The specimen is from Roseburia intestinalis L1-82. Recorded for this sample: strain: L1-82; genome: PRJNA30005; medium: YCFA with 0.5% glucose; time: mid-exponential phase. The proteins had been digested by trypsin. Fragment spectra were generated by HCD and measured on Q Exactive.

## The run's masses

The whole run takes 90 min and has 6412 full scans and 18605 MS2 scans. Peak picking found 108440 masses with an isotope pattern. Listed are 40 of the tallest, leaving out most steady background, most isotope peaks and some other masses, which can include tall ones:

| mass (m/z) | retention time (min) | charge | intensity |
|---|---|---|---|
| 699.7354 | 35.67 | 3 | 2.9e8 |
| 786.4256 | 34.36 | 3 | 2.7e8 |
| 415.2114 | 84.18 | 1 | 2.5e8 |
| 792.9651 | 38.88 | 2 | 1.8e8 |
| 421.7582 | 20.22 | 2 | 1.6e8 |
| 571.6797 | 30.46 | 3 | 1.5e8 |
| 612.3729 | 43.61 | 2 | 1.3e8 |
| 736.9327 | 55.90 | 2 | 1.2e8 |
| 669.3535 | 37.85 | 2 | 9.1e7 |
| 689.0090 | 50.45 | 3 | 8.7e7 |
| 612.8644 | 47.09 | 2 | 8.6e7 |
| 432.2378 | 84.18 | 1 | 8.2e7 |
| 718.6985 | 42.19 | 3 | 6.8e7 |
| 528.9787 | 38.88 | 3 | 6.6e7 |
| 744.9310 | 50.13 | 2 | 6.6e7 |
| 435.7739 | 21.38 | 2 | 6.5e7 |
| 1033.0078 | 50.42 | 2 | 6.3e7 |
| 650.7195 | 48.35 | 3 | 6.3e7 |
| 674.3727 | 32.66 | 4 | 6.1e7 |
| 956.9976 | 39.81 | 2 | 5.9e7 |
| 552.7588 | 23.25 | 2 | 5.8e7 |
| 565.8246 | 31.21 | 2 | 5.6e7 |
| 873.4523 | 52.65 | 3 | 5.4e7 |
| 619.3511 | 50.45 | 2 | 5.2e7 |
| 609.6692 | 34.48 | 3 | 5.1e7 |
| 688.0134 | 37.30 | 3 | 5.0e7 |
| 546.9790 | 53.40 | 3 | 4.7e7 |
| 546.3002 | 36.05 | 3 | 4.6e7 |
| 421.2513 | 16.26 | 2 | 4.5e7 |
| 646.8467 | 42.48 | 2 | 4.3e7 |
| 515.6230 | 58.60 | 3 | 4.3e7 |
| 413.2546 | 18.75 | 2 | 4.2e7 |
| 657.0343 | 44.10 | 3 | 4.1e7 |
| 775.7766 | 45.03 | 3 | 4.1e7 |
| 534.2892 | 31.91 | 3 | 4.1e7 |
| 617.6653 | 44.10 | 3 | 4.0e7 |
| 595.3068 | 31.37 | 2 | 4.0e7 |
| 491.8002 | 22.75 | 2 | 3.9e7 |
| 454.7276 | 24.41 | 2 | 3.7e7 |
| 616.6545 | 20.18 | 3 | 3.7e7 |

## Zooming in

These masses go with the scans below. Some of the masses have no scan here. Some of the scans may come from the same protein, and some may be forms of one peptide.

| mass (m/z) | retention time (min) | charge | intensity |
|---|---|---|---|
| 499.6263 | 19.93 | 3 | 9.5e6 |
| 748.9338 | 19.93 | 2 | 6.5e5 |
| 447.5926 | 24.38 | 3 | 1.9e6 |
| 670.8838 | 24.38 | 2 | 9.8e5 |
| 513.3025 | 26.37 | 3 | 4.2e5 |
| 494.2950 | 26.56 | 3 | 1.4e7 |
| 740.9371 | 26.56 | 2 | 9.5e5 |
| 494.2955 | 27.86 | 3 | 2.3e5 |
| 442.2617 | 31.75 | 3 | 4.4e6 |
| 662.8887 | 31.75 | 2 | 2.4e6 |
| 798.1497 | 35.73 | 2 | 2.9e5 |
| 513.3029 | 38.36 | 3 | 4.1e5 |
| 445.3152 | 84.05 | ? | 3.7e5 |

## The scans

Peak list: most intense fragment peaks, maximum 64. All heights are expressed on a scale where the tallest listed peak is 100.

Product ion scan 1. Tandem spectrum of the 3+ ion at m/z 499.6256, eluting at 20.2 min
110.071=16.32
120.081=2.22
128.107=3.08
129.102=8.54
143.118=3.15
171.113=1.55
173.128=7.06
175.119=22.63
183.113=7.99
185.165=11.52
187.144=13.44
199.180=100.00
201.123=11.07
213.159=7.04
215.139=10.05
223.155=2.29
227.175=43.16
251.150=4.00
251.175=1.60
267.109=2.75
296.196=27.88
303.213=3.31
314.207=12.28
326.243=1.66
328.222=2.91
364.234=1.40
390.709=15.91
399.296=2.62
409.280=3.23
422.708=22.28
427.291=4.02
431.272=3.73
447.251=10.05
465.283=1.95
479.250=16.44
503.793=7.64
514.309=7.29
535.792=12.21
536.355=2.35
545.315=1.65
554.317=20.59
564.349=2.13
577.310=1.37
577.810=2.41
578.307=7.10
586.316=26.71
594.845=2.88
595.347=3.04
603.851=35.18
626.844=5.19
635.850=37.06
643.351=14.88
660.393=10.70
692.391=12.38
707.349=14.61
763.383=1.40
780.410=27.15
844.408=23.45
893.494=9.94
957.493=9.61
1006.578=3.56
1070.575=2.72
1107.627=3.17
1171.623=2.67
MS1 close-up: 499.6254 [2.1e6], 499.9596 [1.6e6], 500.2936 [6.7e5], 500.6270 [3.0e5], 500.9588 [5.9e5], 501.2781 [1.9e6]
First choice: ILVTLLHEM[+15.9949]QKR (99%)
From: Acetyl-CoA acetyltransferase (ROSINTL182_05039, C7G582)
Fragment annotation: {"199.180": "a(2)", "227.175": "b(2)", "635.850": "y(10)(2+)", "603.851": "y(10)-64(2+)", "296.196": "int. LVT-18", "780.410": "y(6)-64", "586.316": "y(9)(2+)", "844.408": "y(6)", "175.119": "y(1)", "422.708": "y(6)(2+)", "554.317": "y(9)-64(2+)", "479.250": "y(7)(2+)", "110.071": "immonium H", "390.709": "y(6)-64(2+)", "643.351": "y(5)-64", "707.349": "y(5)", "187.144": "int. TL-28", "692.391": "y(11)(2+)", "314.207": "int. LVT", "535.792": "y(8)(2+)", "185.165": "int. LV-28", "201.123": "int. VT", "660.393": "y(11)-64(2+)", "215.139": "int. TL", "447.251": "y(7)-64(2+)", "893.494": "y(7)-64", "957.493": "y(7)", "183.113": "int. VT-18", "503.793": "y(8)-64(2+)", "514.309": "y(4)-64", "578.307": "y(4)", "173.128": "int. VT-28", "213.159": "int. LV", "626.844": "y(10)-18(2+)", "427.291": "b(4)", "251.150": "int. LH", "431.272": "y(3)", "1006.578": "y(8)-64", "303.213": "y(2)", "409.280": "b(4)-18", "1107.627": "y(9)-64", "328.222": "int. TLL", "267.109": "int. HE", "1070.575": "y(8)", "1171.623": "y(9)", "399.296": "a(4)", "223.155": "int. LH-28", "465.283": "int. TLLH", "326.243": "b(3)", "364.234": "int. LLH", "577.310": "y(9)-18(2+)"}

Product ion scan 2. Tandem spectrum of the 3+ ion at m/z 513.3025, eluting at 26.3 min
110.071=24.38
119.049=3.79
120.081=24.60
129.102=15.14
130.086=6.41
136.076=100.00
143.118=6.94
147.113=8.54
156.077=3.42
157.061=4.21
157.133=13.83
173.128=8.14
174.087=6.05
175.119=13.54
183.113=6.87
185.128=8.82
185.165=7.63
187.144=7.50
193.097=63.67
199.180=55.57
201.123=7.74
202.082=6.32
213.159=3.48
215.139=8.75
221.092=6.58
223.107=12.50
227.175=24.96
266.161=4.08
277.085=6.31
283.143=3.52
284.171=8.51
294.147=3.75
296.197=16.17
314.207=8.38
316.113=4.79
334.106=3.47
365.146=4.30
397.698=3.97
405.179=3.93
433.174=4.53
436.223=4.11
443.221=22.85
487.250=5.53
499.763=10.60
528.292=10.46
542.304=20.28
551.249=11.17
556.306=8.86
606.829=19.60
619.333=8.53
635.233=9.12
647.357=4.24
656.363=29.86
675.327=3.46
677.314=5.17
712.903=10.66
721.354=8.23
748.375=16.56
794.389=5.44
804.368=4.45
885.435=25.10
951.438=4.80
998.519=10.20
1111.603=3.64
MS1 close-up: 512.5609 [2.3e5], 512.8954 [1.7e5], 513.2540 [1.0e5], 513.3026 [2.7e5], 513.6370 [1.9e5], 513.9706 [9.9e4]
Compared with scan 1, the neutral mass is about 41.03 Da heavier. Recurring here: scan 1's b(2) and y(1). Shifted by that mass, divided by the ion's charge: that scan's y(4) to 619.333, y(5) to 748.375, y(6) to 885.435, y(6)(2+) to 443.221, y(7) to 998.519.
First choice: ILVTLLHEMQK[+57.0215]R (55%) or ILVTLLHEM[+57.0215]QKR (20%)
Too few site-determining ions to place the modification firmly.
From: Acetyl-CoA acetyltransferase (ROSINTL182_05039, C7G582), if the peptide is right
Fragment annotation (best match): {"199.180": "a(2)", "656.363": "y(10)(2+)", "885.435": "y(6)", "227.175": "b(2)", "110.071": "immonium H", "443.221": "y(6)(2+)", "606.829": "y(9)(2+)", "748.375": "y(5)", "296.197": "int. LVT-18", "175.119": "y(1)", "712.903": "y(11)(2+)", "499.763": "y(7)(2+)", "998.519": "y(7)", "556.306": "y(8)(2+)", "619.333": "y(4)", "314.207": "int. LVT", "647.357": "y(10)-18(2+)", "1111.603": "y(8)"}

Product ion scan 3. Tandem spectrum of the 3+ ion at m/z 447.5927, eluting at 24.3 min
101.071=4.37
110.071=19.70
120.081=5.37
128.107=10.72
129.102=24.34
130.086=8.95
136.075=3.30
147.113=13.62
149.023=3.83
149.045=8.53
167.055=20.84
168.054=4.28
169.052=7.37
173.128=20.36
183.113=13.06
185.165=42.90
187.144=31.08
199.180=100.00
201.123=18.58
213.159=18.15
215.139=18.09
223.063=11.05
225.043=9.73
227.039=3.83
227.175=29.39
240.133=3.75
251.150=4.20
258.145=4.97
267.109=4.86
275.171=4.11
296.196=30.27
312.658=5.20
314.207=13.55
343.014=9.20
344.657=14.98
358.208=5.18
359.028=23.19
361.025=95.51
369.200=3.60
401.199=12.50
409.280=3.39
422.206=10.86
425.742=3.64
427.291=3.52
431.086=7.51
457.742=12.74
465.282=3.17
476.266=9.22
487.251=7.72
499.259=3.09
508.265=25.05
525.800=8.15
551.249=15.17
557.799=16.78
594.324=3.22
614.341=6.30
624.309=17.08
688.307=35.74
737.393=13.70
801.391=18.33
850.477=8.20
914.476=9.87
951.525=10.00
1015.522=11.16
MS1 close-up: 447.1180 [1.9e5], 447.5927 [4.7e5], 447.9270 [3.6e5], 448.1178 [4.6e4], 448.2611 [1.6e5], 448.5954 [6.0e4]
Relative to scan 1, the neutral mass is about 156.10 Da lighter. Recurring here: that scan's b(2) and b(4). Shifted by that mass: scan 1's y(2) to 147.113 (y(1) here), y(3) to 275.171 (y(2) here), y(4) to 422.206 (y(3) here), y(5) to 551.249 (y(4) here), y(6) to 688.307 (y(5) here).
First choice: ILVTLLHEM[+15.9949]QK (99%)
From: Acetyl-CoA acetyltransferase (ROSINTL182_05039, C7G582)
Fragment annotation: {"199.180": "a(2)", "185.165": "int. LV-28", "688.307": "y(5)", "187.144": "int. TL-28", "296.196": "int. LVT-18", "227.175": "b(2)", "508.265": "y(8)(2+)", "129.102": "y(1)-18", "173.128": "int. VT-28", "110.071": "immonium H", "201.123": "int. VT", "801.391": "y(6)", "213.159": "int. LV", "215.139": "int. TL", "624.309": "y(5)-64", "557.799": "y(9)(2+)", "551.249": "y(4)", "344.657": "y(5)(2+)", "737.393": "y(6)-64", "147.113": "y(1)", "314.207": "int. LVT", "183.113": "int. VT-18", "457.742": "y(7)(2+)", "401.199": "y(6)(2+)", "1015.522": "y(8)", "422.206": "y(3)", "951.525": "y(8)-64", "914.476": "y(7)", "476.266": "y(8)-64(2+)", "130.086": "y(1)-17", "850.477": "y(7)-64", "525.800": "y(9)-64(2+)", "487.251": "y(4)-64", "614.341": "y(10)(2+)", "312.658": "y(5)-64(2+)", "358.208": "y(3)-64", "258.145": "y(2)-17", "267.109": "int. HE", "101.071": "immonium Q", "251.150": "int. LH", "275.171": "y(2)", "425.742": "y(7)-64(2+)", "369.200": "y(6)-64(2+)", "427.291": "b(4)", "409.280": "b(4)-18", "465.282": "int. TLLH", "499.259": "y(8)-18(2+)"}

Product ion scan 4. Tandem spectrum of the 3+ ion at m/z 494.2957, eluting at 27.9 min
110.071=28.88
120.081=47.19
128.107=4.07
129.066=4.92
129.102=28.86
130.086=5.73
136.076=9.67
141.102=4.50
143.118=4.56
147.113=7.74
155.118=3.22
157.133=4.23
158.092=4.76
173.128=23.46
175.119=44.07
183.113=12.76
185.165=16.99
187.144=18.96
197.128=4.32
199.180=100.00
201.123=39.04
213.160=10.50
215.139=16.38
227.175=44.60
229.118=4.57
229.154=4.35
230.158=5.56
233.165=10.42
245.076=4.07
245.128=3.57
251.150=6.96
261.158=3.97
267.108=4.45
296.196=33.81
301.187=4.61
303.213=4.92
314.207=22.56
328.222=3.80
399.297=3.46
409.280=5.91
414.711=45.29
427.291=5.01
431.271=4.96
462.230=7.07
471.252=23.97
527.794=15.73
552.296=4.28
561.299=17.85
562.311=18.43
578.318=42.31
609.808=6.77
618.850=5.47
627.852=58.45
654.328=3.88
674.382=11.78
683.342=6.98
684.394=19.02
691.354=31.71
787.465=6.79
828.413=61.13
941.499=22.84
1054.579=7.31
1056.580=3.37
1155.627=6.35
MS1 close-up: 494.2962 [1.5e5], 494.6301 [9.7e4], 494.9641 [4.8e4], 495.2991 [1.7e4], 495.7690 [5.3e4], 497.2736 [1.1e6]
Compared with scan 1, this peptide measures about 15.99 Da lighter. The peaks in common include that scan's b(2), b(4), y(1), y(2) and y(3). Shifted by that mass, divided by the ion's charge: scan 1's y(4) to 562.311, y(5) to 691.354, y(6) to 828.413, y(6)(2+) to 414.711, y(7) to 941.499.
First choice: ILVTLLHEMQKR (99%)
From: Acetyl-CoA acetyltransferase (ROSINTL182_05039, C7G582)
Fragment annotation: {"199.180": "a(2)", "828.413": "y(6)", "627.852": "y(10)(2+)", "414.711": "y(6)(2+)", "227.175": "b(2)", "175.119": "y(1)", "578.318": "y(9)(2+)", "201.123": "int. VT", "296.196": "int. LVT-18", "691.354": "y(5)", "110.071": "immonium H", "471.252": "y(7)(2+)", "173.128": "int. VT-28", "941.499": "y(7)", "314.207": "int. LVT", "684.394": "y(11)(2+)", "187.144": "int. TL-28", "562.311": "y(4)", "185.165": "int. LV-28", "215.139": "int. TL", "527.794": "y(8)(2+)", "183.113": "int. VT-18", "213.160": "int. LV", "1054.579": "y(8)", "251.150": "int. LH", "1155.627": "y(9)", "409.280": "b(4)-18", "618.850": "y(10)-18(2+)", "427.291": "b(4)", "431.271": "y(3)", "303.213": "y(2)", "158.092": "y(1)-17", "267.108": "int. HE", "197.128": "int. TL-18", "328.222": "int. TLL", "399.297": "a(4)"}

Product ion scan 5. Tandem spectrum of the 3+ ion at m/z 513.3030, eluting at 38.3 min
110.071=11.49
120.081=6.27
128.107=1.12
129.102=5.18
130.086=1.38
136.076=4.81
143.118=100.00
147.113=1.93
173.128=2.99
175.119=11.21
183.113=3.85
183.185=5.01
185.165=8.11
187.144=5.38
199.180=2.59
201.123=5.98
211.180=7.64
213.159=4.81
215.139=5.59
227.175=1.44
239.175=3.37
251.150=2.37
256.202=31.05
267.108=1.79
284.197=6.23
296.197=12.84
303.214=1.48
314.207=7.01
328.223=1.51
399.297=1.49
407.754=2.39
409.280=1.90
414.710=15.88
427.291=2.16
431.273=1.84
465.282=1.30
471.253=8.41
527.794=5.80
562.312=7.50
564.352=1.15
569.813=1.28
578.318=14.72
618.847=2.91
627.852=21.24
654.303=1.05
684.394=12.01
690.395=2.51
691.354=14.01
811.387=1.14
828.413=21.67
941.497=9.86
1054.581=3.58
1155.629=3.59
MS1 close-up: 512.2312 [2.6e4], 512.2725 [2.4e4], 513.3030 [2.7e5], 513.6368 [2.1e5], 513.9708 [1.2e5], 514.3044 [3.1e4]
Compared with scan 4, this peptide measures about 57.02 Da heavier. Recurring here: scan 4's y(7), y(7)(2+), y(8), y(8)(2+), y(9), y(9)(2+), y(10)(2+) and y(11)(2+). Moved by the same mass: scan 4's b(2) to 284.197.
First choice: [+57.0215]-ILVTLLHEMQKR (85%)
From: Acetyl-CoA acetyltransferase (ROSINTL182_05039, C7G582)
Fragment annotation: {"143.118": "a(1)", "256.202": "a(2)", "828.413": "y(6)", "627.852": "y(10)(2+)", "414.710": "y(6)(2+)", "578.318": "y(9)(2+)", "691.354": "y(5)", "296.197": "int. LVT-18", "684.394": "y(11)(2+)", "110.071": "immonium H", "175.119": "y(1)", "941.497": "y(7)", "471.253": "y(7)(2+)", "185.165": "int. LV-28", "562.312": "y(4)", "314.207": "int. LVT", "284.197": "b(2)", "201.123": "int. VT", "527.794": "y(8)(2+)", "215.139": "int. TL", "187.144": "int. TL-28", "213.159": "int. LV", "183.113": "int. VT-18", "1155.629": "y(9)", "1054.581": "y(8)", "173.128": "int. VT-28", "618.847": "y(10)-18(2+)", "199.180": "int. LL-28", "251.150": "int. LH", "427.291": "int. LVTL", "431.273": "y(3)", "267.108": "int. HE", "328.223": "int. TLL", "303.214": "y(2)", "227.175": "int. LL", "465.282": "int. TLLH", "811.387": "y(6)-17"}

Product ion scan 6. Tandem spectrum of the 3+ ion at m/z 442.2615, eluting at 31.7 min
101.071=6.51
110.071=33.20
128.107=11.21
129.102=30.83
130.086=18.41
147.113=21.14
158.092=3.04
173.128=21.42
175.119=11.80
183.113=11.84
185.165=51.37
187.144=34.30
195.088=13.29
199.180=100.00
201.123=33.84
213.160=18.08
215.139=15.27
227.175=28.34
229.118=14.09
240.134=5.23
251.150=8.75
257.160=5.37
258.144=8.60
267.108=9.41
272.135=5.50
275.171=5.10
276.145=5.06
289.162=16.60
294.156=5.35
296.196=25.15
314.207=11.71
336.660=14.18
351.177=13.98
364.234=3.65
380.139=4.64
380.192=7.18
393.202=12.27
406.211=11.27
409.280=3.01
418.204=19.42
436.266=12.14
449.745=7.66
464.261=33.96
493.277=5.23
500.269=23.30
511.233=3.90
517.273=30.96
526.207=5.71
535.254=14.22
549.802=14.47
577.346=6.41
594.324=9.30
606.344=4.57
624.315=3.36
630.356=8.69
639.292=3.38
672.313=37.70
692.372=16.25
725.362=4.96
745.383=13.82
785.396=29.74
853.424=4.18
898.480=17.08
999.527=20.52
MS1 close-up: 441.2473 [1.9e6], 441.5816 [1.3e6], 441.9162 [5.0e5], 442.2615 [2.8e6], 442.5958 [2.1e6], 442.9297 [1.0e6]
Against scan 3, this peptide measures about 15.99 Da lighter. The peaks in common include scan 3's b(2), y(1) and y(2). Moved by the same mass, divided by the ion's charge: scan 3's y(3) to 406.211, y(4) to 535.254, y(5) to 672.313, y(5)(2+) to 336.660, y(6) to 785.396.
First choice: ILVTLLHEMQK (99%)
From: Acetyl-CoA acetyltransferase (ROSINTL182_05039, C7G582)
Fragment annotation: {"199.180": "a(2)", "185.165": "int. LV-28", "672.313": "y(5)", "187.144": "int. TL-28", "201.123": "int. VT", "110.071": "immonium H", "129.102": "y(1)-18", "785.396": "y(6)", "227.175": "b(2)", "296.196": "int. LVT-18", "500.269": "y(8)(2+)", "173.128": "int. VT-28", "147.113": "y(1)", "999.527": "y(8)", "130.086": "y(1)-17", "213.160": "int. LV", "898.480": "y(7)", "215.139": "int. TL", "549.802": "y(9)(2+)", "535.254": "y(4)", "336.660": "y(5)(2+)", "393.202": "y(6)(2+)", "183.113": "int. VT-18", "314.207": "int. LVT", "406.211": "y(3)", "267.108": "int. HE", "251.150": "int. LH", "258.144": "y(2)-17", "449.745": "y(7)(2+)", "380.192": "int. LHE", "101.071": "immonium Q", "526.207": "int. HEMQ", "257.160": "y(2)-18", "493.277": "int. LLHE", "275.171": "y(2)", "606.344": "y(10)(2+)", "511.233": "int. LHEM", "364.234": "int. LLH", "409.280": "b(4)-18"}
Probable second peptide in the scan: HGVGIIDIVENR [z=3] - y(1) 175.119, b(2) 195.088, y(2) 289.162, b(3) 294.156, b(4) 351.177, y(3) 418.204, b(5) 464.261, y(4) 517.273, b(6) 577.346, y(5) 630.356, b(7) 692.372, y(6) 745.383

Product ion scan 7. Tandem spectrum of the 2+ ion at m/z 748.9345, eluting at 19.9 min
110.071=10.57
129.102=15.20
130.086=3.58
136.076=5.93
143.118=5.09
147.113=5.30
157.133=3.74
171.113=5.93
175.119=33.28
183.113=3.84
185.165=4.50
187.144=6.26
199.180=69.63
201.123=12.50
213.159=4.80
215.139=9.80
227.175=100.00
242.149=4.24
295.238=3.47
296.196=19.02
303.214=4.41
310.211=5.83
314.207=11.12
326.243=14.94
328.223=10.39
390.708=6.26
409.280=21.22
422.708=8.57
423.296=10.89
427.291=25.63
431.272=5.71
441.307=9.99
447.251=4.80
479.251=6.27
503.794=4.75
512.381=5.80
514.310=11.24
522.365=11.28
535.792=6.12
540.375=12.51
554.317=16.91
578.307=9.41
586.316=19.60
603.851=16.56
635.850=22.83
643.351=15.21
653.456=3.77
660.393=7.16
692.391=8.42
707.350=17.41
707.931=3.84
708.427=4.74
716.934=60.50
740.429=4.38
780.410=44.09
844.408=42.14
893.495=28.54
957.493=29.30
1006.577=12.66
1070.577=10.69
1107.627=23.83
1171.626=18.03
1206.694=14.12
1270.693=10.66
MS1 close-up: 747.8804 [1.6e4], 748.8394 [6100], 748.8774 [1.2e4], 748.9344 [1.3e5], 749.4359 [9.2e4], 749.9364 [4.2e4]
Same neutral mass as scan 1, in a different charge state and at about the same time. Recurring here: that scan's y(7), y(7)(2+), y(8), y(8)(2+), y(9), y(9)(2+), y(10)(2+) and y(11)(2+).
First choice: ILVTLLHEM[+15.9949]QKR (99%)
From: Acetyl-CoA acetyltransferase (ROSINTL182_05039, C7G582)
Fragment annotation: {"227.175": "b(2)", "199.180": "a(2)", "716.934": "prec-64(2+)", "780.410": "y(6)-64", "844.408": "y(6)", "175.119": "y(1)", "957.493": "y(7)", "893.495": "y(7)-64", "427.291": "b(4)", "1107.627": "y(9)-64", "635.850": "y(10)(2+)", "409.280": "b(4)-18", "586.316": "y(9)(2+)", "296.196": "int. LVT-18", "1171.626": "y(9)", "707.350": "y(5)", "554.317": "y(9)-64(2+)", "603.851": "y(10)-64(2+)", "643.351": "y(5)-64", "326.243": "b(3)", "1206.694": "y(10)-64", "1006.577": "y(8)-64", "540.375": "b(5)", "201.123": "int. VT", "522.365": "b(5)-18", "514.310": "y(4)-64", "314.207": "int. LVT", "1070.577": "y(8)", "1270.693": "y(10)", "110.071": "immonium H", "328.223": "int. TLL", "215.139": "int. TL", "578.307": "y(4)", "422.708": "y(6)(2+)", "692.391": "y(11)(2+)", "660.393": "y(11)-64(2+)", "479.251": "y(7)(2+)", "187.144": "int. TL-28", "390.708": "y(6)-64(2+)", "535.792": "y(8)(2+)", "310.211": "int. TLL-18", "512.381": "a(5)", "431.272": "y(3)", "213.159": "int. LV", "447.251": "y(7)-64(2+)", "503.794": "y(8)-64(2+)", "185.165": "int. LV-28", "303.214": "y(2)", "183.113": "int. VT-18", "653.456": "b(6)"}

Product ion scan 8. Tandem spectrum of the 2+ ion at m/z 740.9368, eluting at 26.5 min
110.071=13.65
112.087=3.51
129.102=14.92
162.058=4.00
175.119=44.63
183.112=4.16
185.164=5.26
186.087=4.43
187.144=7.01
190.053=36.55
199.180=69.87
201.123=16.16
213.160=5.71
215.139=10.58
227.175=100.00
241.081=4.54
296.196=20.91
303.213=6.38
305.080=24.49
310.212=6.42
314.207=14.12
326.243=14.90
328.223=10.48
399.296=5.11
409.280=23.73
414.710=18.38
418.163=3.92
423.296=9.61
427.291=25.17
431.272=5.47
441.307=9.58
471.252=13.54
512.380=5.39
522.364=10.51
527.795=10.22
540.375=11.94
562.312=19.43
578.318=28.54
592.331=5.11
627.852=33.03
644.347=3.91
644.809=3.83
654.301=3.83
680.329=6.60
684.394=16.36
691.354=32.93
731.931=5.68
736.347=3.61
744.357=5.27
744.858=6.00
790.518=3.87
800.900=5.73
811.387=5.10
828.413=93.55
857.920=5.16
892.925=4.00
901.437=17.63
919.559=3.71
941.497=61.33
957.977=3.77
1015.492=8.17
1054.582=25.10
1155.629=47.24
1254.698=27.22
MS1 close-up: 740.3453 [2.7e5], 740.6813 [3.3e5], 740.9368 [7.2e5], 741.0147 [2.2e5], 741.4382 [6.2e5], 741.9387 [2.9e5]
The same neutral mass as scan 4, at another charge. Shared peaks include that scan's y(7), y(7)(2+), y(8), y(8)(2+), y(9), y(9)(2+), y(10)(2+) and y(11)(2+).
First choice: ILVTLLHEMQKR (99%)
From: Acetyl-CoA acetyltransferase (ROSINTL182_05039, C7G582)
Fragment annotation: {"227.175": "b(2)", "828.413": "y(6)", "199.180": "a(2)", "941.497": "y(7)", "1155.629": "y(9)", "175.119": "y(1)", "627.852": "y(10)(2+)", "691.354": "y(5)", "578.318": "y(9)(2+)", "1254.698": "y(10)", "427.291": "b(4)", "1054.582": "y(8)", "409.280": "b(4)-18", "296.196": "int. LVT-18", "562.312": "y(4)", "414.710": "y(6)(2+)", "684.394": "y(11)(2+)", "201.123": "int. VT", "326.243": "b(3)", "314.207": "int. LVT", "110.071": "immonium H", "471.252": "y(7)(2+)", "540.375": "b(5)", "215.139": "int. TL", "522.364": "b(5)-18", "328.223": "int. TLL", "527.795": "y(8)(2+)", "187.144": "int. TL-28", "310.212": "int. TLL-18", "303.213": "y(2)", "213.160": "int. LV", "731.931": "prec-18(2+)", "431.272": "y(3)", "512.380": "a(5)", "185.164": "int. LV-28", "399.296": "a(4)", "811.387": "y(6)-17", "183.112": "int. VT-18", "790.518": "b(7)", "919.559": "b(8)", "112.087": "immonium R-17"}

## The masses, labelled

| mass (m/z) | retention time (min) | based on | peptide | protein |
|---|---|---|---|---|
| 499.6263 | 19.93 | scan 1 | ILVTLLHEM[+15.9949]QKR | Acetyl-CoA acetyltransferase (C7G582) |
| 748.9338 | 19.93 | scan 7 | ILVTLLHEM[+15.9949]QKR | Acetyl-CoA acetyltransferase (C7G582) |
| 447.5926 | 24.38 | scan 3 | ILVTLLHEM[+15.9949]QK | Acetyl-CoA acetyltransferase (C7G582) |
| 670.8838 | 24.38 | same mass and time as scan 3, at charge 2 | ILVTLLHEM[+15.9949]QK | Acetyl-CoA acetyltransferase (C7G582) |
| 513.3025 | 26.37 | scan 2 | ILVTLLHEMQK[+57.0215]R (uncertain) | Acetyl-CoA acetyltransferase (C7G582), if the peptide is right |
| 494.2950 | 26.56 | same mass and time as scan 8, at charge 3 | ILVTLLHEMQKR | Acetyl-CoA acetyltransferase (C7G582) |
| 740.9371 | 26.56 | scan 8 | ILVTLLHEMQKR | Acetyl-CoA acetyltransferase (C7G582) |
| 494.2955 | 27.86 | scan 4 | ILVTLLHEMQKR | Acetyl-CoA acetyltransferase (C7G582) |
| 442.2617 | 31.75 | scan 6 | ILVTLLHEMQK | Acetyl-CoA acetyltransferase (C7G582) |
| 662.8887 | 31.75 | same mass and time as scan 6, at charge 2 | ILVTLLHEMQK | Acetyl-CoA acetyltransferase (C7G582) |
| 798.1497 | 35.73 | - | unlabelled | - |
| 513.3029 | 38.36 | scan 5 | [+57.0215]-ILVTLLHEMQKR | Acetyl-CoA acetyltransferase (C7G582) |
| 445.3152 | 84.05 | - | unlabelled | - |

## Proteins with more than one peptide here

- Scans 1, 3, 4, 5, 6, 7 and 8: 2 peptides of Acetyl-CoA acetyltransferase (ROSINTL182_05039, C7G582). These scans cover residues 365-376 of its 399 residues. Scan 2 may belong here too.